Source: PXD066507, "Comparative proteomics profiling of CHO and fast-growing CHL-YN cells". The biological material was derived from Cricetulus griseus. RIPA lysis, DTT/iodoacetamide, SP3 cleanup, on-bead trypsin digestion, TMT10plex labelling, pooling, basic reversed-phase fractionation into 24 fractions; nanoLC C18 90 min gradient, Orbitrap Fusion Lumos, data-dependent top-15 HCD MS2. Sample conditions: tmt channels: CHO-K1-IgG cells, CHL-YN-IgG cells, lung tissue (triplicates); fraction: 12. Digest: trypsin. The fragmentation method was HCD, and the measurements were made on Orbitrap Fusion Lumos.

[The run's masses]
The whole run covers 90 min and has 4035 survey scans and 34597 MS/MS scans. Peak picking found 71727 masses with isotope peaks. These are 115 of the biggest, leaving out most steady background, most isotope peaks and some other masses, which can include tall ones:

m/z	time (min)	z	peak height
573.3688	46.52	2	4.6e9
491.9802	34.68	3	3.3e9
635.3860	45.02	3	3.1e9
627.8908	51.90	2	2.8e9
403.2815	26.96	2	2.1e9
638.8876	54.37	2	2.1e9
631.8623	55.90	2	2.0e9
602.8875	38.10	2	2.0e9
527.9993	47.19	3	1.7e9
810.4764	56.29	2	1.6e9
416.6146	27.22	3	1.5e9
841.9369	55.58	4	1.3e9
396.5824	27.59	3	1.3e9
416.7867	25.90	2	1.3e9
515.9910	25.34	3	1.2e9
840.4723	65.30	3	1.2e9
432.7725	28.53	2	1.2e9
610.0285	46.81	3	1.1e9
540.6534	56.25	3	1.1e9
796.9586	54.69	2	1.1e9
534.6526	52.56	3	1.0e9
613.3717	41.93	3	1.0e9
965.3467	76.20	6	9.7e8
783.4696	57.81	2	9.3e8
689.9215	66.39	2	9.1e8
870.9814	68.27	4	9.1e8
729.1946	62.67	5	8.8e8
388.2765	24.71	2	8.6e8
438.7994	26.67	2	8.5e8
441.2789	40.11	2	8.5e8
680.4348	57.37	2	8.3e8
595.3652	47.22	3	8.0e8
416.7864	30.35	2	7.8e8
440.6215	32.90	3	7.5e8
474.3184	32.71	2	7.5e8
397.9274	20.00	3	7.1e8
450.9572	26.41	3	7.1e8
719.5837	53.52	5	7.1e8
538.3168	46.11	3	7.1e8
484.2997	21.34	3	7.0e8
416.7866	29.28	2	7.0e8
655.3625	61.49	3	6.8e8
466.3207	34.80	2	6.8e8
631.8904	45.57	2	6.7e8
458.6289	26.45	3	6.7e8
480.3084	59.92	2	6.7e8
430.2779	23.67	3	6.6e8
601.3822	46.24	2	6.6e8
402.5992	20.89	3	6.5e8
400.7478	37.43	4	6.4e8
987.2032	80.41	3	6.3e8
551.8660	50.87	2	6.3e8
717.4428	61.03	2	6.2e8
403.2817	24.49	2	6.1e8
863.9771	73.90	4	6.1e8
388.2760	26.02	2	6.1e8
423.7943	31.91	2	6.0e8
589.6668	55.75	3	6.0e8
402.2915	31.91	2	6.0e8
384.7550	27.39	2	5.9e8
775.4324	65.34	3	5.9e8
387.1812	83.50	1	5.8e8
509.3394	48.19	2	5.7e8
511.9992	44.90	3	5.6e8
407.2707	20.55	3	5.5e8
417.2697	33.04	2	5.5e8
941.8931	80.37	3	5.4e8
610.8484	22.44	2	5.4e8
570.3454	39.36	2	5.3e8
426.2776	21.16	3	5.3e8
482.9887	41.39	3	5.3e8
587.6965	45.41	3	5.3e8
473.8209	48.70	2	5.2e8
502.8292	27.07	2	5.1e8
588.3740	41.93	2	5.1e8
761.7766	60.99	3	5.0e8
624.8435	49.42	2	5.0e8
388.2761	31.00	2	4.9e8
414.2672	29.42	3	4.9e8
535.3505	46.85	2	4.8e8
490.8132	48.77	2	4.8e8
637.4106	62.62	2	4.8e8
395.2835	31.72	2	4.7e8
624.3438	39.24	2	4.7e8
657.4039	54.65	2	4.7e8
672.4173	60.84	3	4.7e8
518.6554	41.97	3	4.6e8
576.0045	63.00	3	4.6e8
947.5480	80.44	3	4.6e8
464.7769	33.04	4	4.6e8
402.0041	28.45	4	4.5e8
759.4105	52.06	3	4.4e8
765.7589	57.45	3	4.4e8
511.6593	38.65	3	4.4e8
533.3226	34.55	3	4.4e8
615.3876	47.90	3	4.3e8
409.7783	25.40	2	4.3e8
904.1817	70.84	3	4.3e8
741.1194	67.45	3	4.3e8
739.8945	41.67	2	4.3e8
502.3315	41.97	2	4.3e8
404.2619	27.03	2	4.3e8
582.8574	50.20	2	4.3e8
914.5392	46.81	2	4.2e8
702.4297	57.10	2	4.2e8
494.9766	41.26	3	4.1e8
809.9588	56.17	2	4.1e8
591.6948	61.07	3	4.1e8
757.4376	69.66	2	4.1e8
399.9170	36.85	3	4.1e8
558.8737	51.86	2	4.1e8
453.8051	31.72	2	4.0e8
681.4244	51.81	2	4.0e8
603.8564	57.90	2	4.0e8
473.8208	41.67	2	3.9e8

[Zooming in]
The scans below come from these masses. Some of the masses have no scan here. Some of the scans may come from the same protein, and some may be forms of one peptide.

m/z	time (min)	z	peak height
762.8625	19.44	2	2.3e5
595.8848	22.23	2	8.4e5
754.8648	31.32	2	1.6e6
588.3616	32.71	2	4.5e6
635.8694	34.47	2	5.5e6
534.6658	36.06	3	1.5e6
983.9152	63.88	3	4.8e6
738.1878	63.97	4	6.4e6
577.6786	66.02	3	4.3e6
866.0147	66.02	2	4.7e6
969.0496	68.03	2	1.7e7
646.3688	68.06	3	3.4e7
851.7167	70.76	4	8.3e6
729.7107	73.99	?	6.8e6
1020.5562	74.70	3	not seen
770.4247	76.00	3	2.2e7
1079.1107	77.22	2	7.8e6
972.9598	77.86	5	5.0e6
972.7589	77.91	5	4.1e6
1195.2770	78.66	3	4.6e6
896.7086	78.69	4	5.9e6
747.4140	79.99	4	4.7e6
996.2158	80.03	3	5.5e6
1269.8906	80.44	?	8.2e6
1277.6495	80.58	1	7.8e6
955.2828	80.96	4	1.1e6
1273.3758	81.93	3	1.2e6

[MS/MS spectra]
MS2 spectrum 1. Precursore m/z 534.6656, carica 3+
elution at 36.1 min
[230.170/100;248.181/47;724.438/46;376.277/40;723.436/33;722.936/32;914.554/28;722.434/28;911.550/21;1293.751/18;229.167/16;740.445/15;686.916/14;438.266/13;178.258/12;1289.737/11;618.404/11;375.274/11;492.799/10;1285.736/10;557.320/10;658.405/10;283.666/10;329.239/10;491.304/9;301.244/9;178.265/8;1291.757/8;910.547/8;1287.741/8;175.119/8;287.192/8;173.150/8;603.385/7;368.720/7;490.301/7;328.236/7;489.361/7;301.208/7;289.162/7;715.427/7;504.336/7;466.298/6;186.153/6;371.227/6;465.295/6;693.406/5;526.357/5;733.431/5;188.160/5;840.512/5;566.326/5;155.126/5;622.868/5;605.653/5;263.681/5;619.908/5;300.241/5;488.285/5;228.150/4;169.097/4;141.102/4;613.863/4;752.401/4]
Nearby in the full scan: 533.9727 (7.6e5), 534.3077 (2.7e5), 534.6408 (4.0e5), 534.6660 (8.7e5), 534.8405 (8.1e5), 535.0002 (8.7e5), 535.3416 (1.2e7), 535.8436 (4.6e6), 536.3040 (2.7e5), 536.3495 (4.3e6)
Annotated peaks: y1 (376.277), y2 (489.361), y3 (618.404), y4 (733.431), y7(2+) (658.405), b1 (287.192), b5(2+) (492.799), b6(2+) (557.320), b7(2+) (613.863), y4-18 (715.427), cleaved tag (230.170)
Proposed sequence: [+229.1629]-GPQK[+229.1629]DELK[+229.1629] [strong, 90%]
Protein: CUE domain containing 2 (Cuedc2, A0A061IC25)

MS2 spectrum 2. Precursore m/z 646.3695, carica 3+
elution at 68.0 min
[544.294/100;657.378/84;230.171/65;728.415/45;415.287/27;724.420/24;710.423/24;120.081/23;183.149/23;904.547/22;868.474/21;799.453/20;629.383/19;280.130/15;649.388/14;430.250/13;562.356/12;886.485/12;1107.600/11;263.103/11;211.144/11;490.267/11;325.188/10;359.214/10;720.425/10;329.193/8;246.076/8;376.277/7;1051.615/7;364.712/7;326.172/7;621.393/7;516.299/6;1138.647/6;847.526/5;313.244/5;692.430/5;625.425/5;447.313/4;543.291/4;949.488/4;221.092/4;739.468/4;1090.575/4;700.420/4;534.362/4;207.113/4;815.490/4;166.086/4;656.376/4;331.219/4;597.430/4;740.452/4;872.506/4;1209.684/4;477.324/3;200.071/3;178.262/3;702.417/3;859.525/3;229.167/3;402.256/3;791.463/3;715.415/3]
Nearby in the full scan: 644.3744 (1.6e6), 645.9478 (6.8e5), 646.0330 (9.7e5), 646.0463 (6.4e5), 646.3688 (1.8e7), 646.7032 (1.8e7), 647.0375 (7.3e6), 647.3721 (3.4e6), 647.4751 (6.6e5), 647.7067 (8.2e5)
Annotated peaks: y1 (166.086), y2 (280.130), y4 (490.267), y5 (847.526), y6 (904.547), y7 (1051.615), y8 (1138.647), y9 (1209.684), b1 (359.214), b2 (430.250), b3 (544.294), b4 (657.378), b5 (728.415), b6 (799.453), b7 (886.485), b9 (1090.575), b10(2+) (724.420), y2-17 (263.103), b7-18 (868.474), b10-18(2+) (715.415), a1 (331.219), a2 (402.256), a3 (516.299), a4 (629.383), a5 (700.420), int(PI-28) (183.149), int(PI) (211.144), int(PIN) (325.188), int(GK[+229.1629]) (415.287), int(FGK[+229.1629]) (562.356), int(GK[+229.1629]PI) (625.425), int(SFGK[+229.1629]) (649.388), F immonium (120.081), cleaved tag (230.171)
Proposed sequence: [+229.1629]-EANLAASFGK[+229.1629]PINF [very strong, 99%]
Protein: Dihydrolipoyl dehydrogenase, mitochondrial (DLD, Q8CIZ7)

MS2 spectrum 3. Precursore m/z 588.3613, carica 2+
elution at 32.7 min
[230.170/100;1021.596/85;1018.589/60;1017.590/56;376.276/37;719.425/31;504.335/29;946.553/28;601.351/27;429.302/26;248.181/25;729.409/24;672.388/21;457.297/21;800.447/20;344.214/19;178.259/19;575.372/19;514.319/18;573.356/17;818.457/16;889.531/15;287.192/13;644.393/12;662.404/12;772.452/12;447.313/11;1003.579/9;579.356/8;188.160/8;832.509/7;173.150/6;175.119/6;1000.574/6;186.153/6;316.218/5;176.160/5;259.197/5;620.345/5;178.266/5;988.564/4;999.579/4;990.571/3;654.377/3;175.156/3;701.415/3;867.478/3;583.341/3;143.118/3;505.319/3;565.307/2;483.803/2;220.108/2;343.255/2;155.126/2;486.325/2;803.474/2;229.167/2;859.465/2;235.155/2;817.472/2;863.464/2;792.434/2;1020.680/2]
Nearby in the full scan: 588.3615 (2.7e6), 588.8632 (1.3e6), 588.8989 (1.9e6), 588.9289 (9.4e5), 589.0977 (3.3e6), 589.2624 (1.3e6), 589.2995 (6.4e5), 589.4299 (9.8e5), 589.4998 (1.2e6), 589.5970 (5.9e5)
Annotated peaks: y1 (376.276), y2 (447.313), y3 (504.335), y4 (575.372), y5 (662.404), y6 (719.425), y7 (832.509), y8 (889.531), b1 (287.192), b2 (344.214), b3 (457.297), b4 (514.319), b5 (601.351), b6 (672.388), b7 (729.409), b8 (800.447), y3-18 (486.325), y5-18 (644.393), y6-18 (701.415), b5-18 (583.341), b6-18 (654.377), a1 (259.197), a2 (316.218), a3 (429.302), a5 (573.356), a8 (772.452), p-18(2+) (579.356), cleaved tag (230.170)
Proposed sequence: [+229.1629]-GGLGSAGAK[+229.1629] [very strong, 99%]
Protein: Cytochrome b-c1 complex subunit 2, mitochondrial (LOC100750822, G3IGA2)

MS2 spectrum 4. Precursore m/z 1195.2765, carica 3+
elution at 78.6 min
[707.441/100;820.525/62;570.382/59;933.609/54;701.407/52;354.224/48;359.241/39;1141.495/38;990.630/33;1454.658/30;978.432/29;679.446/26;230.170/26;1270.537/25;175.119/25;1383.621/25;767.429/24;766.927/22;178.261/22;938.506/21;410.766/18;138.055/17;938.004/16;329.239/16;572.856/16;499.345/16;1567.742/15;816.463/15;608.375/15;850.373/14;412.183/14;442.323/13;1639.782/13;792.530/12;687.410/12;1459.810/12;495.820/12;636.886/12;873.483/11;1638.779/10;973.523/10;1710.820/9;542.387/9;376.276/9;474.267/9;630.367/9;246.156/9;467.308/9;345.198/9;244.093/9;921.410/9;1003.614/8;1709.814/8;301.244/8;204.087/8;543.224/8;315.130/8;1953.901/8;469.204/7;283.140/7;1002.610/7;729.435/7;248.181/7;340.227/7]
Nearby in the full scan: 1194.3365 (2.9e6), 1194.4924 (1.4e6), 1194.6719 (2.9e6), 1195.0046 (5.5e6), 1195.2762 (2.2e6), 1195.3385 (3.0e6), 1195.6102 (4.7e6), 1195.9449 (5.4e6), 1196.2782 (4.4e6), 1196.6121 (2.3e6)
Annotated peaks: y1 (175.119), y2 (246.156), y3 (359.241), y4 (474.267), y7 (850.373), y8 (921.410), y9 (978.432), y10 (1141.495), y11 (1270.537), y12 (1383.621), y13 (1454.658), y14 (1567.742), y15 (1638.779), y16 (1709.814), b1 (329.239), b2 (442.323), b3 (499.345), b4 (570.382), b5 (707.441), b5(2+) (354.224), b6 (820.525), b6(2+) (410.766), b7 (933.609), b7(2+) (467.308), b8 (990.630), b8(2+) (495.820), b10(2+) (572.856), b11(2+) (608.375), b12(2+) (636.886), b13(2+) (701.407), b14(2+) (766.927), b15(2+) (816.463), b16(2+) (873.483), b17(2+) (938.004), b18(2+) (973.523), a1 (301.244), a4 (542.387), a5 (679.446), a6 (792.530), int(NE) (244.093), int(GPGA) (283.140), int(NEA) (315.130), int(PGAGE) (412.183), int(PGAGEM) (543.224), cleaved tag (230.170), b14(2+) 13C (767.429), b17(2+) 13C (938.506), y15 13C (1639.782), y16 13C (1710.820)
Proposed sequence: [+229.1629]-VLGAHILGPGAGEMVNEAALALEYGASC[+57.0215]EDIAR [very strong, 99%]
Protein: Dihydrolipoyl dehydrogenase, mitochondrial (DLD, Q8CIZ7)

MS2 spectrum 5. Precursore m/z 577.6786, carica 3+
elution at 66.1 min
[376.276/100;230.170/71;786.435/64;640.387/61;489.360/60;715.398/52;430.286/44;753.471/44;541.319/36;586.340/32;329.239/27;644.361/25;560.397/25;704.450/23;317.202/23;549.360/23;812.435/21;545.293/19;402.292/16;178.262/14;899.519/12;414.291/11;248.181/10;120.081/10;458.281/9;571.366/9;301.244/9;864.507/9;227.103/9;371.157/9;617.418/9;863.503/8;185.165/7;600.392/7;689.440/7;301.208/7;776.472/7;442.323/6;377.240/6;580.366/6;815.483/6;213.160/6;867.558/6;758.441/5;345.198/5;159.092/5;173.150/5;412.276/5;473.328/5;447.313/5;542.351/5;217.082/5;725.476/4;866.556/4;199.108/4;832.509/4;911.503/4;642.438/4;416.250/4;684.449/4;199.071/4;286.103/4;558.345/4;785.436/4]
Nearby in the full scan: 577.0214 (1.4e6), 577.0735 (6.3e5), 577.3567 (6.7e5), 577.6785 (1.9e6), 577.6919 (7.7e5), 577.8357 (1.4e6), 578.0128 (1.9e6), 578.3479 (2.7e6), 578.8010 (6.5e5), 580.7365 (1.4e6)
Annotated peaks: y1 (376.276), y2 (489.360), y3 (617.418), y4 (704.450), y5 (832.509), b1 (416.250), b2 (545.293), b3 (644.361), b4 (715.398), b5 (786.435), b6 (899.519), y3-17 (600.392), y5-17 (815.483), a5 (758.441), W immonium (159.092), cleaved tag (230.170)
Proposed sequence: [+229.1629]-WEVAALQSQLK[+229.1629] [very strong, 99%]
Protein: Cytochrome b-c1 complex subunit 2, mitochondrial (LOC100750822, G3IGA2)

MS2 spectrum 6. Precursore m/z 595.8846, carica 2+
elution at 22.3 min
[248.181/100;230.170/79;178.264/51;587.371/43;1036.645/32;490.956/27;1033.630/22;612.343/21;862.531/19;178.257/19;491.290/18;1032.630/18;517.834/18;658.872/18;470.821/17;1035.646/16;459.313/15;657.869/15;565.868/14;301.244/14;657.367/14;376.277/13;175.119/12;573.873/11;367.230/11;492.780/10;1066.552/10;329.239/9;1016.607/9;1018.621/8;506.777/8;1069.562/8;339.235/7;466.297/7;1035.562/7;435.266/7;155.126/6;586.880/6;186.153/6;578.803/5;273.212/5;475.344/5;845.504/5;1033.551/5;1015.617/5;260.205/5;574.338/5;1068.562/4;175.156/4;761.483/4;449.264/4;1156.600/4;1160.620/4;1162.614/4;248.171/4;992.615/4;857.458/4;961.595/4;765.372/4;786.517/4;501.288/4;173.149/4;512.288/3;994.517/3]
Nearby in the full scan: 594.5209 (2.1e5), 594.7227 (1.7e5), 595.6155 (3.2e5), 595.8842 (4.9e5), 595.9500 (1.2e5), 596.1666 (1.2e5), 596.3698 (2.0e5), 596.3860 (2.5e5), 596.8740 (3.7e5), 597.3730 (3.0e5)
Annotated peaks: y1 (175.119), y5 (761.483), y6 (862.531), b1 (329.239), y6-17 (845.504), a1 (301.244), a3 (459.313), p-18(2+) (586.880), p-17(2+) (587.371), cleaved tag (230.170)
Proposed sequence: [+229.1629]-VTGATK[+229.1629]R [weak, 45%]
Protein: Dihydrolipoyl dehydrogenase, mitochondrial (DLD, Q8CIZ7), if the peptide is right

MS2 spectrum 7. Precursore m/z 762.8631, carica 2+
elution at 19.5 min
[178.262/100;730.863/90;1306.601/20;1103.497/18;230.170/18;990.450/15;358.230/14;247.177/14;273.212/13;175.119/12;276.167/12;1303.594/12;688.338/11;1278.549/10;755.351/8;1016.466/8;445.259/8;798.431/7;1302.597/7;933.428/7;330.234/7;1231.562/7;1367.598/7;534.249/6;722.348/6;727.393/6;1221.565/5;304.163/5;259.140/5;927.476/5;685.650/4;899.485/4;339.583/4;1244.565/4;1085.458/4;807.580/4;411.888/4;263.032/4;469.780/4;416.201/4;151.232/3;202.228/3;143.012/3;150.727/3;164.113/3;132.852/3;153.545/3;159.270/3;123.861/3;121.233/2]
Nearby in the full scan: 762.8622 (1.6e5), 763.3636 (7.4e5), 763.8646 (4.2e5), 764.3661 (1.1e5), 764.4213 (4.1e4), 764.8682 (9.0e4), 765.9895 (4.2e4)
Annotated peaks: y1 (175.119), y2 (276.167), y4 (534.249), y8 (933.428), b1 (358.230), b2 (445.259), y2-17 (259.140), y9-64 (1016.466), b5-64 (727.393), b6-64 (798.431), b7-64 (927.476), b8-17 (1103.497), a1 (330.234), p-64(2+) (730.863), cleaved tag (230.170)
Proposed sequence: [+229.1629]-QSM[+15.9949]AQAEEETR [very strong, 99%]
Protein: RNA polymerase II elongation factor ELL isoform X2 (Ell, A0A061IQB6)

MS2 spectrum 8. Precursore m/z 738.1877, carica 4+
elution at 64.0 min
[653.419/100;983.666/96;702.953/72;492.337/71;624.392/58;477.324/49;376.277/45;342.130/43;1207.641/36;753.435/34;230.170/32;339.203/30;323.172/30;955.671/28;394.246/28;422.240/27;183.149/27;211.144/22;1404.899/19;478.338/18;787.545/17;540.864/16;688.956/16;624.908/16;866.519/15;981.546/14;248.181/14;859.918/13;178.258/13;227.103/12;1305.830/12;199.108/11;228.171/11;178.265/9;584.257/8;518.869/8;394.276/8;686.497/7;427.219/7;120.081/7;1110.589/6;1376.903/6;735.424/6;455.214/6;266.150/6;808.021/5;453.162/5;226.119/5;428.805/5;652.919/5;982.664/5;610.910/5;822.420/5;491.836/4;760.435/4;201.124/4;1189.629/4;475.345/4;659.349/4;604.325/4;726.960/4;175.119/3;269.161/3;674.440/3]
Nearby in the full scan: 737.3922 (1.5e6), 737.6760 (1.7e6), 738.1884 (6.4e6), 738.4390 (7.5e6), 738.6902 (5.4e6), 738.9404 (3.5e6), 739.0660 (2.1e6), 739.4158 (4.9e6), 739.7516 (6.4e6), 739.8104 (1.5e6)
Annotated peaks: y1 (376.277), y2 (477.324), y3 (624.392), y4 (753.435), y5 (866.519), y6 (981.546), y7 (1110.589), y8 (1207.641), y8(2+) (604.325), b2 (686.497), b3 (787.545), b3(2+) (394.276), b5 (983.666), b5(2+) (492.337), b6(2+) (540.864), b8(2+) (624.908), b9 (1305.830), b9(2+) (653.419), b10 (1404.899), b10(2+) (702.953), b12(2+) (808.021), y4-18 (735.424), y8-18 (1189.629), y9-18(2+) (659.349), a5 (955.671), a10 (1376.903), int(PL-28) (183.149), int(TP) (199.108), int(PL) (211.144), int(QP) (226.119), int(PE) (227.103), int(PPA) (266.150), int(PPAG) (323.172), int(PLQ) (339.203), int(PED) (342.130), int(PPAGV) (422.240), int(PEDL) (455.214), int(PEDLE) (584.257), F immonium (120.081), cleaved tag (230.170)
Proposed sequence: [+229.1629]-VK[+229.1629]TPVPPAGVPLQPEDLEFTK[+229.1629] [very strong, 99%]
Protein: Cytochrome b-c1 complex subunit 2, mitochondrial (LOC100750822, G3IGA2)

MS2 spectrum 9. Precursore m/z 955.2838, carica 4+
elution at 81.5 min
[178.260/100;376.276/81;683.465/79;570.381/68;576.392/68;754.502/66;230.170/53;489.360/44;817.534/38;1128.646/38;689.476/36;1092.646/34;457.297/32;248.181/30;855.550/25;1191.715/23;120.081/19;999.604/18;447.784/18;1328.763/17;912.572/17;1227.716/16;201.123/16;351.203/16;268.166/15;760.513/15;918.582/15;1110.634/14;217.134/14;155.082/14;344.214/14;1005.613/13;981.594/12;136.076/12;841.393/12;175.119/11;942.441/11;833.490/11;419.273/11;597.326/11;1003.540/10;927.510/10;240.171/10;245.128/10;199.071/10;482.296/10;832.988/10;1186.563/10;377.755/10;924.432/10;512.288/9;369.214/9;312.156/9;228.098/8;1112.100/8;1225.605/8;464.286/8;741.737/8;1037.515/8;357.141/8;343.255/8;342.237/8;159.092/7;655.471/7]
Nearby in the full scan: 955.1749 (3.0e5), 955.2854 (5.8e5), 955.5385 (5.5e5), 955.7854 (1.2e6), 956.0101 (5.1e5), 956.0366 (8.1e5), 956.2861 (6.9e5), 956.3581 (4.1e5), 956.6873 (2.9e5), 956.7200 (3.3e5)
Annotated peaks: y1 (376.276), y2 (489.360), y3 (576.392), y4 (689.476), y5 (760.513), y6 (817.534), y7 (918.582), y8 (1005.613), y9 (1092.646), y10 (1191.715), b1 (344.214), b2 (457.297), b3 (570.381), b4 (683.465), b5 (754.502), b6 (855.550), b7 (912.572), b8 (999.604), b9 (1128.646), b10 (1227.716), b11 (1328.763), b8-18 (981.594), b9-18 (1110.634), a4 (655.471), int(PG) (155.082), int(VT) (201.123), int(PF-28) (217.134), int(PF) (245.128), int(PGI) (268.166), int(PGIT) (369.214), int(PGITI) (482.296), int(PFPGI) (512.288), int(PGITID) (597.326), F immonium (120.081), cleaved tag (230.170)
Proposed sequence: [+229.1629]-NILIATGSEVTPFPGITIDEDTIVSSTGALSLK[+229.1629] [very strong, 99%]
Protein: Dihydrolipoyl dehydrogenase, mitochondrial (DLD, Q8CIZ7)

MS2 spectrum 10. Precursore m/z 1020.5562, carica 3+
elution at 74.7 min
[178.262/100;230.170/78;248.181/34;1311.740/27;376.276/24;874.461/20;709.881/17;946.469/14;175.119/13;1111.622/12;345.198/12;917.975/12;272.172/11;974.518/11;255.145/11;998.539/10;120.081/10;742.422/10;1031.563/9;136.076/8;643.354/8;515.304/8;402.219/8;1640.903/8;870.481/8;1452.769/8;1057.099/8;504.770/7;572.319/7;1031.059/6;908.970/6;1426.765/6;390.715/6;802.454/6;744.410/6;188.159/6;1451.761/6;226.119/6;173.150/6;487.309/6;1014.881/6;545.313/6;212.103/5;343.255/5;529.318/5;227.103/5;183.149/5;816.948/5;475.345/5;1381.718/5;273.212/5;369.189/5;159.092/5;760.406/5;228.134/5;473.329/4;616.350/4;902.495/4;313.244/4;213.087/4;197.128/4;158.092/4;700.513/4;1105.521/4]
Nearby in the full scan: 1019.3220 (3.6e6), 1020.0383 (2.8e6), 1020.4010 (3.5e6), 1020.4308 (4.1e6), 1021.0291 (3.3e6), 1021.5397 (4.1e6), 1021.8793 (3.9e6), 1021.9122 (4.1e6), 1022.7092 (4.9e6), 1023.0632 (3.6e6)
Annotated peaks: y1 (175.119), y2 (272.172), y5 (572.319), y6 (643.354), y7 (742.422), y8 (870.481), y9 (998.539), y10 (1111.622), y12 (1311.740), y13 (1426.765), y15 (1640.903), y17(2+) (1057.099), b1 (345.198), b2 (402.219), b3 (515.304), b4 (616.350), b5 (744.410), b7 (946.469), b9(2+) (709.881), b10(2+) (760.406), b11(2+) (816.948), b12(2+) (874.461), b13(2+) (917.975), b14(2+) (974.518), b15(2+) (1031.059), y1-17 (158.092), y2-17 (255.145), y3-17 (369.189), b13-18(2+) (908.970), a3 (487.309), int(NP) (212.103), int(QV) (228.134), cleaved tag (230.170), b15(2+) 13C (1031.563)
Proposed sequence: [+229.1629]-DGLTQSDK[+229.1629]DTLDSLLQQVASVNPR via the M+1 peak [very strong, 99%]
Protein: RNA polymerase II elongation factor ELL isoform X2 (Ell, A0A061IQB6)

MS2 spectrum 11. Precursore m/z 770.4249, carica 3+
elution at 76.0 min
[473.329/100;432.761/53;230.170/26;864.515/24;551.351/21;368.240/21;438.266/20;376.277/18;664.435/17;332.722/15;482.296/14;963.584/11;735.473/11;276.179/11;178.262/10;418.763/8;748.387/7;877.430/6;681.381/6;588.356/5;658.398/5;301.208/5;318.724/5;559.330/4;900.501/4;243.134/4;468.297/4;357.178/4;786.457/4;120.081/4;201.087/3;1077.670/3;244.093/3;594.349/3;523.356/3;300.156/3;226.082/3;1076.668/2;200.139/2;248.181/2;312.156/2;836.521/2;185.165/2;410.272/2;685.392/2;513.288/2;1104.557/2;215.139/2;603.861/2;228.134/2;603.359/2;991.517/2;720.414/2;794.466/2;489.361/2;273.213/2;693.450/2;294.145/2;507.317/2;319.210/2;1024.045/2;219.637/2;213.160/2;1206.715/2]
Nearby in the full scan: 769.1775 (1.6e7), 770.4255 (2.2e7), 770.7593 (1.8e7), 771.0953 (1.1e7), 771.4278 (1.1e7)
Annotated peaks: y1 (376.277), y2 (473.329), y3 (588.356), y4 (748.387), y5 (877.430), y7 (1104.557), b1 (301.208), b2 (438.266), b2(2+) (219.637), b3 (551.351), b3(2+) (276.179), b4 (664.435), b4(2+) (332.722), b5 (735.473), b5(2+) (368.240), b6 (864.515), b6(2+) (432.761), b7 (963.584), b7(2+) (482.296), b8 (1076.668), b9(2+) (603.359), b9-18(2+) (594.349), a1 (273.213), a2 (410.272), a3 (523.356), a6 (836.521), int(VI-28) (185.165), int(NL-28) (200.139), int(AE) (201.087), int(VI) (213.160), int(IE-28) (215.139), int(EN-18) (226.082), int(NL) (228.134), int(IE) (243.134), int(EN) (244.093), int(AEV) (300.156), int(IEN) (357.178), cleaved tag (230.170), b9(2+) 13C (603.861), b8 13C (1077.670)
Proposed sequence: [+229.1629]-AHLLAEVIENLEC[+57.0215]DPK[+229.1629] [very strong, 99%]
Protein: m7GpppX diphosphatase (Dcps, G3HFJ1)
Another precursor seems to contribute: [+229.1629]-LSEVQNMASEEK[+229.1629]LEQLLSSMK[+229.1629] (4+), giving y2 (507.317), b3 (559.330), b4 (658.398), y4 (681.381), b5 (786.457), y5 (794.466), b6 (900.501)

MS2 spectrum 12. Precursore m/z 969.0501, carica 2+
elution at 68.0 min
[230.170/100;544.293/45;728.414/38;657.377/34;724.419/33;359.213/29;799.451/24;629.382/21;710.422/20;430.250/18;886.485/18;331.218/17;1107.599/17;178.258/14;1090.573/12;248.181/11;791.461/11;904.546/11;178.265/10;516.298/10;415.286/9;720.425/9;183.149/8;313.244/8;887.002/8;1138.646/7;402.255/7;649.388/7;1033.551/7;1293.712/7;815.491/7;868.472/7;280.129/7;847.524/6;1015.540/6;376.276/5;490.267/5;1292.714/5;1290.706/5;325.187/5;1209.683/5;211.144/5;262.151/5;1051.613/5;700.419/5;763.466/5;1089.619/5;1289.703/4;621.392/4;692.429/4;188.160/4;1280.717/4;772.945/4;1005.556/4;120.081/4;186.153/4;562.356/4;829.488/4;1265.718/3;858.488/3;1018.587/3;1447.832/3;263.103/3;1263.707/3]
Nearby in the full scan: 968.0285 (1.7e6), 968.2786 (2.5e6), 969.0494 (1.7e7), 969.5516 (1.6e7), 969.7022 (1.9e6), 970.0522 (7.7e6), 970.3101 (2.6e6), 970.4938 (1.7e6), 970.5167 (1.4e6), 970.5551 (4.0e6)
Same neutral mass as scan 2, at another charge and at about the same time. Recurring here: scan 2's b10(2+), y2, y4, y5, y6, y7, y8 and y9.
Annotated peaks: y2 (280.129), y4 (490.267), y5 (847.524), y6 (904.546), y7 (1051.613), y8 (1138.646), y9 (1209.683), y10 (1280.717), b1 (359.213), b2 (430.250), b3 (544.293), b4 (657.377), b5 (728.414), b6 (799.451), b7 (886.485), b8 (1033.551), b9 (1090.573), b10 (1447.832), b10(2+) (724.419), b11(2+) (772.945), b12(2+) (829.488), y2-17 (263.103), b7-18 (868.472), b8-18 (1015.540), a1 (331.218), a2 (402.255), a3 (516.298), a4 (629.382), a5 (700.419), a7 (858.488), a8 (1005.556), int(PI-28) (183.149), int(PI) (211.144), int(PIN) (325.187), int(GK[+229.1629]) (415.286), int(FGK[+229.1629]) (562.356), int(SFGK[+229.1629]) (649.388), F immonium (120.081), cleaved tag (230.170)
Proposed sequence: [+229.1629]-EANLAASFGK[+229.1629]PINF [very strong, 99%]
Protein: Dihydrolipoyl dehydrogenase, mitochondrial (DLD, Q8CIZ7)

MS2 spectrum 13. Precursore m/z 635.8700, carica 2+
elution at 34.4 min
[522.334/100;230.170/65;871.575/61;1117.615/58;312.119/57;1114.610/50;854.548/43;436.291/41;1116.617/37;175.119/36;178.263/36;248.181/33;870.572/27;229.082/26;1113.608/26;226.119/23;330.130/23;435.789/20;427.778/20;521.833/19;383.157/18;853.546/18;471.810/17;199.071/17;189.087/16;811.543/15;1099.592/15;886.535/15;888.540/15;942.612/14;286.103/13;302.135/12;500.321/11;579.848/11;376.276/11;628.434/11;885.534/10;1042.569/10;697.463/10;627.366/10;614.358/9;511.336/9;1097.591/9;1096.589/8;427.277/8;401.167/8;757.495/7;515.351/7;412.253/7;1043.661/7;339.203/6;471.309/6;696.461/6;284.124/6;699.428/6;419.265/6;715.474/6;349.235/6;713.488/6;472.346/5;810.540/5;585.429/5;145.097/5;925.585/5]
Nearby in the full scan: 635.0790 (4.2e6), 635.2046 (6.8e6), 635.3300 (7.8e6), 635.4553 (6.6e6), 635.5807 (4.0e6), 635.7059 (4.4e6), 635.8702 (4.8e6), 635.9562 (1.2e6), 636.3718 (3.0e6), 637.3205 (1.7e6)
Annotated peaks: y1 (175.119), y5 (870.572), y5(2+) (435.789), y6(2+) (471.309), y7(2+) (521.833), b2 (229.082), b3 (330.130), b4 (401.167), y2-17 (515.351), y3-17 (628.434), y5-17 (853.546), y5-17(2+) (427.277), b3-18 (312.119), b4-18 (383.157), a3 (302.135), int(PQL) (339.203), int(PQLK[+229.1629]) (696.461), cleaved tag (230.170)
Proposed sequence: [+42.0106]-ADTAPQLK[+229.1629]R [very strong, 99%]
Protein: m7GpppX diphosphatase (Dcps, G3HFJ1)

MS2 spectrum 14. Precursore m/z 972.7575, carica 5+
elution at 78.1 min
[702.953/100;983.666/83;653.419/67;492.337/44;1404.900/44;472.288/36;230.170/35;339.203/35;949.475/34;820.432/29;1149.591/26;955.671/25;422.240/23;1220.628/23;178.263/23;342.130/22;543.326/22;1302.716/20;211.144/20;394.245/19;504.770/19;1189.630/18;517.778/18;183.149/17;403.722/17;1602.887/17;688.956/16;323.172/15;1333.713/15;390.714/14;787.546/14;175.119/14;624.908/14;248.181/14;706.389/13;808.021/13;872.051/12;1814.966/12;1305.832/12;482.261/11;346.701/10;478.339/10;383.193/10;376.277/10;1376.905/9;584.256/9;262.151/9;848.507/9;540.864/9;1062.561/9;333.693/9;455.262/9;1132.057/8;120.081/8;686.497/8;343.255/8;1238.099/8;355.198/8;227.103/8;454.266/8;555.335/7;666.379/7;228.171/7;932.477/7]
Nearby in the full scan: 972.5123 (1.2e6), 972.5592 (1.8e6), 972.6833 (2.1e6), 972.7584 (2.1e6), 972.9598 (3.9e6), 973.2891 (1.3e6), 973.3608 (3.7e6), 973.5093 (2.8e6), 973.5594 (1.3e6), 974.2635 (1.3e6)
Annotated peaks: y1 (175.119), y2 (262.151), y4 (472.288), y5 (543.326), y6 (706.389), y7 (820.432), y8 (949.475), y9 (1062.561), y10 (1149.591), y11 (1220.628), y12 (1333.713), y15 (1602.887), y17 (1814.966), b2 (686.497), b3 (787.546), b5 (983.666), b5(2+) (492.337), b6(2+) (540.864), b8(2+) (624.908), b9 (1305.832), b9(2+) (653.419), b10 (1404.900), b10(2+) (702.953), b12(2+) (808.021), b13(2+) (872.051), y4-17 (455.262), a5 (955.671), a10 (1376.905), int(PL-28) (183.149), int(PL) (211.144), int(PE) (227.103), int(PPAG) (323.172), int(PLQ) (339.203), int(PED) (342.130), int(LPN[+0.9840]G) (383.193), int(PPAGV) (422.240), int(PN[+0.9840]GLV) (482.261), int(PEDLE) (584.256), F immonium (120.081), cleaved tag (230.170)
Proposed sequence: [+229.1629]-VK[+229.1629]TPVPPAGVPLQPEDLEFTK[+229.1629]LPN[+0.9840]GLVIASLENYAPLSR via the M+1 peak [strong, 90%]
Protein: Cytochrome b-c1 complex subunit 2, mitochondrial (LOC100750822, G3IGA2)

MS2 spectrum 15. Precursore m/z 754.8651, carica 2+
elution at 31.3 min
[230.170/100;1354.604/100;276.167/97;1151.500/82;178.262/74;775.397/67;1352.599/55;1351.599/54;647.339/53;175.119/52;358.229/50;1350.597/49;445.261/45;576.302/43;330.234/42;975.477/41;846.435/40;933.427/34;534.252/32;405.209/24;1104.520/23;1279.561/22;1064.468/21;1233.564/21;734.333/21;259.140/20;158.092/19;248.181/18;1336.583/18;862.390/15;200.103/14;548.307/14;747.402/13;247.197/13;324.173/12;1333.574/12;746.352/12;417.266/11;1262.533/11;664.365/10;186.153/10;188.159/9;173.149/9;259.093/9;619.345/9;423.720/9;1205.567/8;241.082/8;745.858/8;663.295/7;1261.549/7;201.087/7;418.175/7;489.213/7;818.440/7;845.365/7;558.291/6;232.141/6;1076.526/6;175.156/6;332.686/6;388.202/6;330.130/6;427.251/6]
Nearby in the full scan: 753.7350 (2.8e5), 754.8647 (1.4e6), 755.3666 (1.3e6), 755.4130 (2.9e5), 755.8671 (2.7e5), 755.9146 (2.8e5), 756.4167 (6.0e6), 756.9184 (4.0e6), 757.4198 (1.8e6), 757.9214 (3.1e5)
Against scan 7, the neutral mass is about 16.00 Da lighter. Recurring here: scan 7's b1, b2, y1, y2, y4 and y8.
Annotated peaks: y1 (175.119), y2 (276.167), y3 (405.209), y4 (534.252), y5 (663.295), y6 (734.333), y7 (862.390), y8 (933.427), y9 (1064.468), y10 (1151.500), b1 (358.229), b2 (445.261), b3 (576.302), b4 (647.339), b5 (775.397), b6 (846.435), b7 (975.477), b8 (1104.520), b9 (1233.564), y1-17 (158.092), y2-17 (259.140), y7-17 (845.365), b2-18 (427.251), b3-18 (558.291), a1 (330.234), a2 (417.266), a3 (548.307), a4 (619.345), a5 (747.402), a6 (818.440), a8 (1076.526), a9 (1205.567), p-18(2+) (745.858), p-17(2+) (746.352), int(AQ) (200.103), int(AE) (201.087), int(EE-18) (241.082), int(EE) (259.093), int(AEE) (330.130), int(SMAQ) (418.175), cleaved tag (230.170)
Proposed sequence: [+229.1629]-QSMAQAEEETR [very strong, 99%]
Protein: RNA polymerase II elongation factor ELL isoform X2 (Ell, A0A061IQB6)

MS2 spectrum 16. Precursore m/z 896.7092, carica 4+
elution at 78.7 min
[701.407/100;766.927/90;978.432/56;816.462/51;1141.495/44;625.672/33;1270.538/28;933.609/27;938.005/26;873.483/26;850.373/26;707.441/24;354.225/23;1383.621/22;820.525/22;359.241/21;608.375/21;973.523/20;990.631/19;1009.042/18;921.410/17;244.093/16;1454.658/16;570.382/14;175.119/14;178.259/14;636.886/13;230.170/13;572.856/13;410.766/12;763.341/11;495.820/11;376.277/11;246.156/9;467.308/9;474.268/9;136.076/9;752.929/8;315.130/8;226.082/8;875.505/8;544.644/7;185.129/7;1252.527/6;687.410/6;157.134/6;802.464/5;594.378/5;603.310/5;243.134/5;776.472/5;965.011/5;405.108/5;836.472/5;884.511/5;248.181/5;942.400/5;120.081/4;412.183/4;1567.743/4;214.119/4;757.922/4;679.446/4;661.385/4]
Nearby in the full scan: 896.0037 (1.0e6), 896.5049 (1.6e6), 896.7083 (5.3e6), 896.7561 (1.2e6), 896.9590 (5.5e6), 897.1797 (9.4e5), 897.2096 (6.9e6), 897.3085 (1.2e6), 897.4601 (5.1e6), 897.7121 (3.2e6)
Same neutral mass as scan 4, in a different charge state and at about the same time. Recurring here: scan 4's y7, y8, y9, y10, y11, y12, y13 and y14.
Annotated peaks: y1 (175.119), y2 (246.156), y3 (359.241), y4 (474.268), y5 (603.310), y6 (763.341), y7 (850.373), y8 (921.410), y9 (978.432), y10 (1141.495), y11 (1270.538), y12 (1383.621), y13 (1454.658), y14 (1567.743), b4 (570.382), b5 (707.441), b5(2+) (354.225), b6 (820.525), b6(2+) (410.766), b7 (933.609), b7(2+) (467.308), b8 (990.631), b8(2+) (495.820), b10(2+) (572.856), b11(2+) (608.375), b12(2+) (636.886), b13(2+) (701.407), b14(2+) (766.927), b15(2+) (816.462), b16(2+) (873.483), b17(2+) (938.005), b18(2+) (973.523), b19(2+) (1009.042), y11-18 (1252.527), b14-18(2+) (757.922), b18-17(2+) (965.011), a5 (679.446), int(AL-28) (157.134), int(AL) (185.129), int(VN) (214.119), int(NE-18) (226.082), int(LE) (243.134), int(NE) (244.093), int(NEA) (315.130), int(C[+57.0215]ED) (405.108), int(PGAGE) (412.183), Y immonium (136.076), cleaved tag (230.170)
Proposed sequence: [+229.1629]-VLGAHILGPGAGEMVNEAALALEYGASC[+57.0215]EDIAR [very strong, 99%]
Protein: Dihydrolipoyl dehydrogenase, mitochondrial (DLD, Q8CIZ7)

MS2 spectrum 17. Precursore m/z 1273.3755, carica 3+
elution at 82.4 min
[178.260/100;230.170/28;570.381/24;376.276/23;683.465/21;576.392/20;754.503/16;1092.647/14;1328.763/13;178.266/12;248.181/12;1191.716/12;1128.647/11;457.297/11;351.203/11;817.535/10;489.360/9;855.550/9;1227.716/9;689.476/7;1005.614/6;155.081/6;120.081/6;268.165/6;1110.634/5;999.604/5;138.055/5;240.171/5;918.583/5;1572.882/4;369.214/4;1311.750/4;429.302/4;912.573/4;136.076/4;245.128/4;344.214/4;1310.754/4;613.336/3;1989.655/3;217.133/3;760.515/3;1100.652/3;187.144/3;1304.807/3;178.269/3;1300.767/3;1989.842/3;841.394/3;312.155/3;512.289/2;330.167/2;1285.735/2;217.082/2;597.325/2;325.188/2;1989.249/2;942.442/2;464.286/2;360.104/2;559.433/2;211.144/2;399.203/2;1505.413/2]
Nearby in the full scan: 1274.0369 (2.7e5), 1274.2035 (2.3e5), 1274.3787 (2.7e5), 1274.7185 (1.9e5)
Same neutral mass as scan 9, at another charge. The peaks in common include scan 9's y3, y4, y5, y6, y7, y8, y9 and y10.
Annotated peaks: y1 (376.276), y2 (489.360), y3 (576.392), y4 (689.476), y5 (760.515), y6 (817.535), y7 (918.583), y8 (1005.614), y9 (1092.647), y10 (1191.716), y11 (1304.807), b1 (344.214), b2 (457.297), b3 (570.381), b4 (683.465), b5 (754.503), b6 (855.550), b7 (912.573), b8 (999.604), b9 (1128.647), b10 (1227.716), b11 (1328.763), b13 (1572.882), b9-18 (1110.634), b11-18 (1310.754), a2 (429.302), a9 (1100.652), a11 (1300.767), int(PG) (155.081), int(SE) (217.082), int(PF-28) (217.133), int(PF) (245.128), int(PGI) (268.165), int(EVT-18) (312.155), int(EVT) (330.167), int(DED) (360.104), int(PGIT) (369.214), int(PFPG) (399.203), int(PFPGI) (512.289), int(PGITID) (597.325), int(PFPGIT) (613.336), F immonium (120.081), cleaved tag (230.170), b11-18 13C (1311.750)
Proposed sequence: [+229.1629]-NILIATGSEVTPFPGITIDEDTIVSSTGALSLK[+229.1629] [very strong, 99%]
Protein: Dihydrolipoyl dehydrogenase, mitochondrial (DLD, Q8CIZ7)

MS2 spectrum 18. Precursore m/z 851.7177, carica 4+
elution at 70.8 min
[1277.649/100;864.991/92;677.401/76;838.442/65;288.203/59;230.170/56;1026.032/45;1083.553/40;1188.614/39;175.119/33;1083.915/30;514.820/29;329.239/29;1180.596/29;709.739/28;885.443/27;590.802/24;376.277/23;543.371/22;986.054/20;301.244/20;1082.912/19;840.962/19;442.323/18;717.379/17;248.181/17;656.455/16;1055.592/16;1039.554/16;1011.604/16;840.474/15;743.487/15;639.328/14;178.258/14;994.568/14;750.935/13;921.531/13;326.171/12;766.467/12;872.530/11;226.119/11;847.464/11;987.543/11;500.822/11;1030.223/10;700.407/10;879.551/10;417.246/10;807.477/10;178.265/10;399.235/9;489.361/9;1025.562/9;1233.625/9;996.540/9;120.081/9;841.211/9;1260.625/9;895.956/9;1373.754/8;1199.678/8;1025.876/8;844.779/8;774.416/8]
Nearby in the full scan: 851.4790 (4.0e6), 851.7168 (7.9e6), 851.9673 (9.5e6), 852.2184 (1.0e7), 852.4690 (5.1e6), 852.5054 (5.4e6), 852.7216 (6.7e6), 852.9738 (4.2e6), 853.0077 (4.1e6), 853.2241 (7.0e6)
Annotated peaks: y1 (175.119), y2 (288.203), y3 (417.246), y7 (885.443), y9 (1083.553), y10 (1180.596), y10(2+) (590.802), y11 (1277.649), y11(2+) (639.328), y12(2+) (717.379), y14(2+) (838.442), y15(2+) (895.956), y17(2+) (1026.032), y20(2+) (1188.614), y21(3+) (844.779), y26(3+) (1025.876), b1 (329.239), b2 (442.323), b3 (543.371), b4 (656.455), b5 (743.487), b6 (872.530), b7(2+) (514.820), b10(2+) (677.401), b11(2+) (750.935), b12(2+) (807.477), b13(2+) (864.991), b14(2+) (921.531), b15(2+) (986.054), b16(3+) (709.739), b20(3+) (840.474), b24(3+) (996.540), b25(3+) (1039.554), y3-18 (399.235), y11-17 (1260.625), b7-17 (1011.604), b16-17(2+) (1055.592), a1 (301.244), p-17(4+) (847.464), int(PQ) (226.119), int(PLD) (326.171), F immonium (120.081), cleaved tag (230.170)
Proposed sequence: [+229.1629]-VLTLSERPLDFLDLERPPPTPQNEEIR [very strong, 99%]
Protein: Mitochondrial fission factor (Mff, A0A9J7J7F7)

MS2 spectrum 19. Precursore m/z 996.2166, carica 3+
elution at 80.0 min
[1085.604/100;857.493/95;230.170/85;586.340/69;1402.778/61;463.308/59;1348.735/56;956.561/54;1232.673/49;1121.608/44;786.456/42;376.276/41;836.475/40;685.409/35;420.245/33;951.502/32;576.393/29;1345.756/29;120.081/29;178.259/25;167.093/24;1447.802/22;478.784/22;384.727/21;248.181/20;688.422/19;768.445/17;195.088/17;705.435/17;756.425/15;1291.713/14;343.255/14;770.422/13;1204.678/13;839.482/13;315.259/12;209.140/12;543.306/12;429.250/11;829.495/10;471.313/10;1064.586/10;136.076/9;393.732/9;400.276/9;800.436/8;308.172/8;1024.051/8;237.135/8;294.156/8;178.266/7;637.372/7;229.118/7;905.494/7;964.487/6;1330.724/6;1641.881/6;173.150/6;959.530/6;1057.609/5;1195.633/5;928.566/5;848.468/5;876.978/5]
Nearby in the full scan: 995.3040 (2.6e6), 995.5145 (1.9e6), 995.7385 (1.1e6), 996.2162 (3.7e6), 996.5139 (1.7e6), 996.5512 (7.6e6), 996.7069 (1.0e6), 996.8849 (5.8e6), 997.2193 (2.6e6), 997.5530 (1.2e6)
Annotated peaks: y1 (376.276), y2 (463.308), y3 (576.393), y4 (705.435), y5 (836.475), y6 (951.502), y7 (1064.586), y8 (1121.608), y10 (1291.713), y11 (1348.735), y12 (1447.802), y14 (1641.881), b1 (343.255), b2 (400.276), b3 (471.313), b4 (586.340), b5 (685.409), b6 (786.456), b7 (857.493), b8 (956.561), b9 (1085.604), b10 (1232.673), b11 (1345.756), b12 (1402.778), b13(2+) (770.422), b15(2+) (848.468), b16(2+) (876.978), y11-18 (1330.724), b6-18 (768.445), b7-18 (839.482), a1 (315.259), a7 (829.495), a8 (928.566), a9 (1057.609), a10 (1204.678), int(GH-28) (167.093), int(GH) (195.088), int(HV-28) (209.140), int(VE) (229.118), int(HV) (237.135), int(GHV) (294.156), int(LGH) (308.172), F immonium (120.081), cleaved tag (230.170)
Proposed sequence: [+229.1629]-LGADVTAVEFLGHVGGIGIDMEISK[+229.1629] [very strong, 99%]
Protein: Dihydrolipoyl dehydrogenase, mitochondrial (DLD, Q8CIZ7)

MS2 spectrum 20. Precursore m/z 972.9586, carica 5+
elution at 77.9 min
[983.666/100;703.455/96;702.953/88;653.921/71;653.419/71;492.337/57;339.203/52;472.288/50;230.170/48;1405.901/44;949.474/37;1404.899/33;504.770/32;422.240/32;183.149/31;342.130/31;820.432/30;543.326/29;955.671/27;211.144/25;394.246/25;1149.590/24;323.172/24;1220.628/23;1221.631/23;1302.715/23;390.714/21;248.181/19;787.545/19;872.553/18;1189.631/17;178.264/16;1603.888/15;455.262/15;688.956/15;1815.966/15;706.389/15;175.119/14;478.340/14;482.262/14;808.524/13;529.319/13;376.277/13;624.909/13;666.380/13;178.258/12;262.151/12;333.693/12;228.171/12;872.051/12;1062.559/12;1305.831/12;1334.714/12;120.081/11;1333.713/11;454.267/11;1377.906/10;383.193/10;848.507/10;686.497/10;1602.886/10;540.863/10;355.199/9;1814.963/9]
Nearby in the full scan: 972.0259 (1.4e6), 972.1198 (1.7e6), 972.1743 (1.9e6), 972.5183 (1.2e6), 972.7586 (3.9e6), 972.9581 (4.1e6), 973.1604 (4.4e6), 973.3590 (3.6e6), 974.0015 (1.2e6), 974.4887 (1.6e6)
Annotated peaks: y1 (175.119), y2 (262.151), y4 (472.288), y5 (543.326), y6 (706.389), y7 (820.432), y8 (949.474), y9 (1062.559), y10 (1149.590), y11 (1220.628), y12 (1333.713), y15 (1602.886), y17 (1814.963), b2 (686.497), b3 (787.545), b5 (983.666), b5(2+) (492.337), b6(2+) (540.863), b8(2+) (624.909), b9 (1305.831), b9(2+) (653.419), b10 (1404.899), b10(2+) (702.953), b13(2+) (872.051), y4-17 (455.262), a5 (955.671), int(PL-28) (183.149), int(PL) (211.144), int(PPAG) (323.172), int(PLQ) (339.203), int(PED) (342.130), int(LPN[+0.9840]G) (383.193), int(PPAGV) (422.240), int(PN[+0.9840]GLV) (482.262), F immonium (120.081), cleaved tag (230.170), b9(2+) 13C (653.921), b10(2+) 13C (703.455), b13(2+) 13C (872.553), y11 13C (1221.631), y12 13C (1334.714), b10 13C (1405.901), y15 13C (1603.888), y17 13C (1815.966)
Proposed sequence: [+229.1629]-VK[+229.1629]TPVPPAGVPLQPEDLEFTK[+229.1629]LPN[+0.9840]GLVIASLENYAPLSR via the M+2 peak [strong, 90%]
Protein: Cytochrome b-c1 complex subunit 2, mitochondrial (LOC100750822, G3IGA2)

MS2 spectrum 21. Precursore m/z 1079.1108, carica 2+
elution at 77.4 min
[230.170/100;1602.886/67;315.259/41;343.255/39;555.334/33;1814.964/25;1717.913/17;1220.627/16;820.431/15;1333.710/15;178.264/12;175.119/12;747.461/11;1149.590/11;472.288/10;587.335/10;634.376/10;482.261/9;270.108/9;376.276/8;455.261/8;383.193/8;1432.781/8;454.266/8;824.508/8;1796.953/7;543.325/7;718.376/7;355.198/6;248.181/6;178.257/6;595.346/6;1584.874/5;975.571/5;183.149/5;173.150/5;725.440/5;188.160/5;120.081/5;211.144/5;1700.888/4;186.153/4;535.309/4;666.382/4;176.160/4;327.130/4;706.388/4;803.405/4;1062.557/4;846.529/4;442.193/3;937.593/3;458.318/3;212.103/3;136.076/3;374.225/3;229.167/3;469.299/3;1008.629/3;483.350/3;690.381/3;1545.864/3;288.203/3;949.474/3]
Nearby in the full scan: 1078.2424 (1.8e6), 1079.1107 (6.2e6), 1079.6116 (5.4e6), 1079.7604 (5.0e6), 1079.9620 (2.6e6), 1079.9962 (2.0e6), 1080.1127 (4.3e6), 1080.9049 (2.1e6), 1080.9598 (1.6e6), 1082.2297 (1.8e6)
Annotated peaks: y1 (175.119), y4 (472.288), y5 (543.325), y6 (706.388), y7 (820.431), y8 (949.474), y9 (1062.557), y10 (1149.590), y11 (1220.627), y12 (1333.710), y13 (1432.781), y14 (1545.864), y15 (1602.886), y16 (1717.913), y17 (1814.964), b1 (343.255), b3 (555.334), b5 (725.440), b6 (824.508), b7 (937.593), b8 (1008.629), y4-17 (455.261), y7-17 (803.405), y15-18 (1584.874), y16-17 (1700.888), y17-18 (1796.953), a1 (315.259), int(PL-28) (183.149), int(PL) (211.144), int(PN[+0.9840]G) (270.108), int(PN[+0.9840]GL) (383.193), int(PN[+0.9840]GLV) (482.261), int(PN[+0.9840]GLVI) (595.346), Y immonium (136.076), cleaved tag (230.170)
Proposed sequence: [+229.1629]-LPN[+0.9840]GLVIASLENYAPLSR [very strong, 99%]
Protein: Cytochrome b-c1 complex subunit 2, mitochondrial (LOC100750822, G3IGA2)

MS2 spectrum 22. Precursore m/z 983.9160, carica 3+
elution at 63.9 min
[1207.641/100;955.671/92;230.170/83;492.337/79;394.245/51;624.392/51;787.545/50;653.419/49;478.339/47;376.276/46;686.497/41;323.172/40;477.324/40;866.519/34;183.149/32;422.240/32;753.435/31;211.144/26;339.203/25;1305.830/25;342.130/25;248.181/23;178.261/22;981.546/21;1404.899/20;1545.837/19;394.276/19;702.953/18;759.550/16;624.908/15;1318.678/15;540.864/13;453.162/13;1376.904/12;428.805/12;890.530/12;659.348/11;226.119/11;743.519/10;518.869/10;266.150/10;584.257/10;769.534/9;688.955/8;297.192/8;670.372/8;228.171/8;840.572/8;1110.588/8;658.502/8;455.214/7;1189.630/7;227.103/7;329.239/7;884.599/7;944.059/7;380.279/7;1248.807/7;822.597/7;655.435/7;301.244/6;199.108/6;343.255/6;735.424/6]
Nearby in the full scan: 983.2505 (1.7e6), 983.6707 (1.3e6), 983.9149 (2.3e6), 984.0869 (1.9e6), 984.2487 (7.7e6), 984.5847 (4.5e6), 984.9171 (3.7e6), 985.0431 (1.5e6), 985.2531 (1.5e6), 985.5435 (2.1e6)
The same neutral mass as scan 8, at another charge and at about the same time. Shared peaks include scan 8's y1, y2, y3, y4, y5, y6, y7 and y8.
Annotated peaks: y1 (376.276), y2 (477.324), y3 (624.392), y4 (753.435), y5 (866.519), y6 (981.546), y7 (1110.588), y8 (1207.641), y11 (1545.837), b1 (329.239), b2 (686.497), b3 (787.545), b3(2+) (394.276), b4 (884.599), b5(2+) (492.337), b6(2+) (540.864), b8 (1248.807), b8(2+) (624.908), b9 (1305.830), b9(2+) (653.419), b10 (1404.899), b10(2+) (702.953), y4-18 (735.424), y8-18 (1189.630), y9-17 (1318.678), y9-18(2+) (659.348), b3-18 (769.534), a1 (301.244), a2 (658.502), a3 (759.550), a10 (1376.904), int(PL-28) (183.149), int(TP) (199.108), int(PL) (211.144), int(QP) (226.119), int(PE) (227.103), int(PPA) (266.150), int(PPAG) (323.172), int(PLQ) (339.203), int(PED) (342.130), int(PPAGV) (422.240), int(PEDL) (455.214), int(PEDLE) (584.257), int(K[+229.1629]TPV) (655.435), cleaved tag (230.170)
Proposed sequence: [+229.1629]-VK[+229.1629]TPVPPAGVPLQPEDLEFTK[+229.1629] [very strong, 99%]
Protein: Cytochrome b-c1 complex subunit 2, mitochondrial (LOC100750822, G3IGA2)

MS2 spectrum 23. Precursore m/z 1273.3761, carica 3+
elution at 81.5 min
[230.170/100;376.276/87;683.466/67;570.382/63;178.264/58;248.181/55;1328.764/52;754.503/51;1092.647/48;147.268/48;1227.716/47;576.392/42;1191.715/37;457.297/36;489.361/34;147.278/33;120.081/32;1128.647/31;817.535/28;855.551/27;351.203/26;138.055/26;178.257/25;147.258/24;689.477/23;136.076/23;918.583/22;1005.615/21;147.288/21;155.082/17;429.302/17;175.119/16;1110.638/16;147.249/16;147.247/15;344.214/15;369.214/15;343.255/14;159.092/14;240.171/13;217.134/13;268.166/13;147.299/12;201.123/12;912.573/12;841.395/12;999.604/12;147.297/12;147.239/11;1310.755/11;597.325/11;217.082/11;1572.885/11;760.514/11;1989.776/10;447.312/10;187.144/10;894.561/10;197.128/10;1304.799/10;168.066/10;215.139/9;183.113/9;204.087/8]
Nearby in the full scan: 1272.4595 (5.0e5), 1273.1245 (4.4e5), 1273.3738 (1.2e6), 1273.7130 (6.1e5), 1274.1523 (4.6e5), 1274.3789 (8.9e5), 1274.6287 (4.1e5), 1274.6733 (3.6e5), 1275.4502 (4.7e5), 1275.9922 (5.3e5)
Same neutral mass as scan 9, in a different charge state and at about the same time. Recurring here: that scan's y3, y4, y5, y6, y7, y8, y9 and y10.
Annotated peaks: y1 (376.276), y2 (489.361), y3 (576.392), y4 (689.477), y5 (760.514), y6 (817.535), y7 (918.583), y8 (1005.615), y9 (1092.647), y10 (1191.715), y11 (1304.799), b1 (344.214), b2 (457.297), b3 (570.382), b4 (683.466), b5 (754.503), b6 (855.551), b7 (912.573), b8 (999.604), b9 (1128.647), b10 (1227.716), b11 (1328.764), b13 (1572.885), b7-18 (894.561), b9-18 (1110.638), b11-18 (1310.755), a2 (429.302), int(PG) (155.082), int(VT-18) (183.113), int(IT-28) (187.144), int(IT-18) (197.128), int(VT) (201.123), int(IT) (215.139), int(SE) (217.082), int(PGI) (268.166), int(PGIT) (369.214), int(PGITID) (597.325), F immonium (120.081), cleaved tag (230.170)
Proposed sequence: [+229.1629]-NILIATGSEVTPFPGITIDEDTIVSSTGALSLK[+229.1629] [very strong, 99%]
Protein: Dihydrolipoyl dehydrogenase, mitochondrial (DLD, Q8CIZ7)

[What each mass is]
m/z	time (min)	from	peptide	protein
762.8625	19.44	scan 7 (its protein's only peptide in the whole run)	[+229.1629]-QSM[+15.9949]AQAEEETR	Ell (rests on one peptide)
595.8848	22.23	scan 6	[+229.1629]-VTGATK[+229.1629]R (only a guess)	DLD, if the peptide is right
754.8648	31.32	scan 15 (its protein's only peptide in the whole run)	[+229.1629]-QSMAQAEEETR	Ell (rests on one peptide)
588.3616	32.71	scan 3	[+229.1629]-GGLGSAGAK[+229.1629]	Cytochrome b-c1 complex subunit 2, mitochondrial (G3IGA2)
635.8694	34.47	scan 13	[+42.0106]-ADTAPQLK[+229.1629]R	Dcps
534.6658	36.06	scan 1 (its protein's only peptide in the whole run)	[+229.1629]-GPQK[+229.1629]DELK[+229.1629]	Cuedc2 (rests on one peptide)
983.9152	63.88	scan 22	[+229.1629]-VK[+229.1629]TPVPPAGVPLQPEDLEFTK[+229.1629]	Cytochrome b-c1 complex subunit 2, mitochondrial (G3IGA2)
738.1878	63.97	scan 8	[+229.1629]-VK[+229.1629]TPVPPAGVPLQPEDLEFTK[+229.1629]	Cytochrome b-c1 complex subunit 2, mitochondrial (G3IGA2)
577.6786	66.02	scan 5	[+229.1629]-WEVAALQSQLK[+229.1629]	Cytochrome b-c1 complex subunit 2, mitochondrial (G3IGA2)
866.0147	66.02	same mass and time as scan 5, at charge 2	[+229.1629]-WEVAALQSQLK[+229.1629]	Cytochrome b-c1 complex subunit 2, mitochondrial (G3IGA2)
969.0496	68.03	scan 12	[+229.1629]-EANLAASFGK[+229.1629]PINF	DLD
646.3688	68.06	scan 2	[+229.1629]-EANLAASFGK[+229.1629]PINF	DLD
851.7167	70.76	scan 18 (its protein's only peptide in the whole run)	[+229.1629]-VLTLSERPLDFLDLERPPPTPQNEEIR	Mff (rests on one peptide)
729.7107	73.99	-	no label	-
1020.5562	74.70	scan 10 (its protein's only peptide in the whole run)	[+229.1629]-DGLTQSDK[+229.1629]DTLDSLLQQVASVNPR via the M+1 peak	Ell (rests on one peptide)
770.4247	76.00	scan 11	[+229.1629]-AHLLAEVIENLEC[+57.0215]DPK[+229.1629]	Dcps
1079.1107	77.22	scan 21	[+229.1629]-LPN[+0.9840]GLVIASLENYAPLSR	Cytochrome b-c1 complex subunit 2, mitochondrial (G3IGA2)
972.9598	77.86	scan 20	[+229.1629]-VK[+229.1629]TPVPPAGVPLQPEDLEFTK[+229.1629]LPN[+0.9840]GLVIASLENYAPLSR via the M+2 peak	Cytochrome b-c1 complex subunit 2, mitochondrial (G3IGA2)
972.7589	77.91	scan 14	[+229.1629]-VK[+229.1629]TPVPPAGVPLQPEDLEFTK[+229.1629]LPN[+0.9840]GLVIASLENYAPLSR via the M+1 peak	Cytochrome b-c1 complex subunit 2, mitochondrial (G3IGA2)
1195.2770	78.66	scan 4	[+229.1629]-VLGAHILGPGAGEMVNEAALALEYGASC[+57.0215]EDIAR	DLD
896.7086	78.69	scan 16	[+229.1629]-VLGAHILGPGAGEMVNEAALALEYGASC[+57.0215]EDIAR	DLD
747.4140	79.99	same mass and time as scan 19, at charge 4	[+229.1629]-LGADVTAVEFLGHVGGIGIDMEISK[+229.1629]	DLD
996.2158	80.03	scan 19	[+229.1629]-LGADVTAVEFLGHVGGIGIDMEISK[+229.1629]	DLD
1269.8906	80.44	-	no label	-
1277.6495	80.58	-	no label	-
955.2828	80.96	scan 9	[+229.1629]-NILIATGSEVTPFPGITIDEDTIVSSTGALSLK[+229.1629]	DLD
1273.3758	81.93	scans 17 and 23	[+229.1629]-NILIATGSEVTPFPGITIDEDTIVSSTGALSLK[+229.1629]	DLD

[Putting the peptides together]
- Scans 2, 4, 9, 12, 16, 17, 19 and 23: 4 peptides of Dihydrolipoyl dehydrogenase, mitochondrial (DLD, Q8CIZ7). These scans cover residues 178-210, 235-259, 450-482 and 496-509 of its 509 residues. Scan 6 may belong here too.
- Scans 3, 5, 8, 14, 20, 21 and 22: 5 peptides of Cytochrome b-c1 complex subunit 2, mitochondrial (LOC100750822, G3IGA2). These scans cover residues 22-60, 149-159 and 242-250 of its 453 residues.
- Scans 7, 10 and 15: 2 peptides of RNA polymerase II elongation factor ELL isoform X2 (Ell, A0A061IQB6). These scans cover residues 132-142 and 229-252 of its 613 residues.
- Scans 11 and 13: 2 peptides of m7GpppX diphosphatase (Dcps, G3HFJ1). These scans cover residues 2-10 and 294-309 of its 339 residues.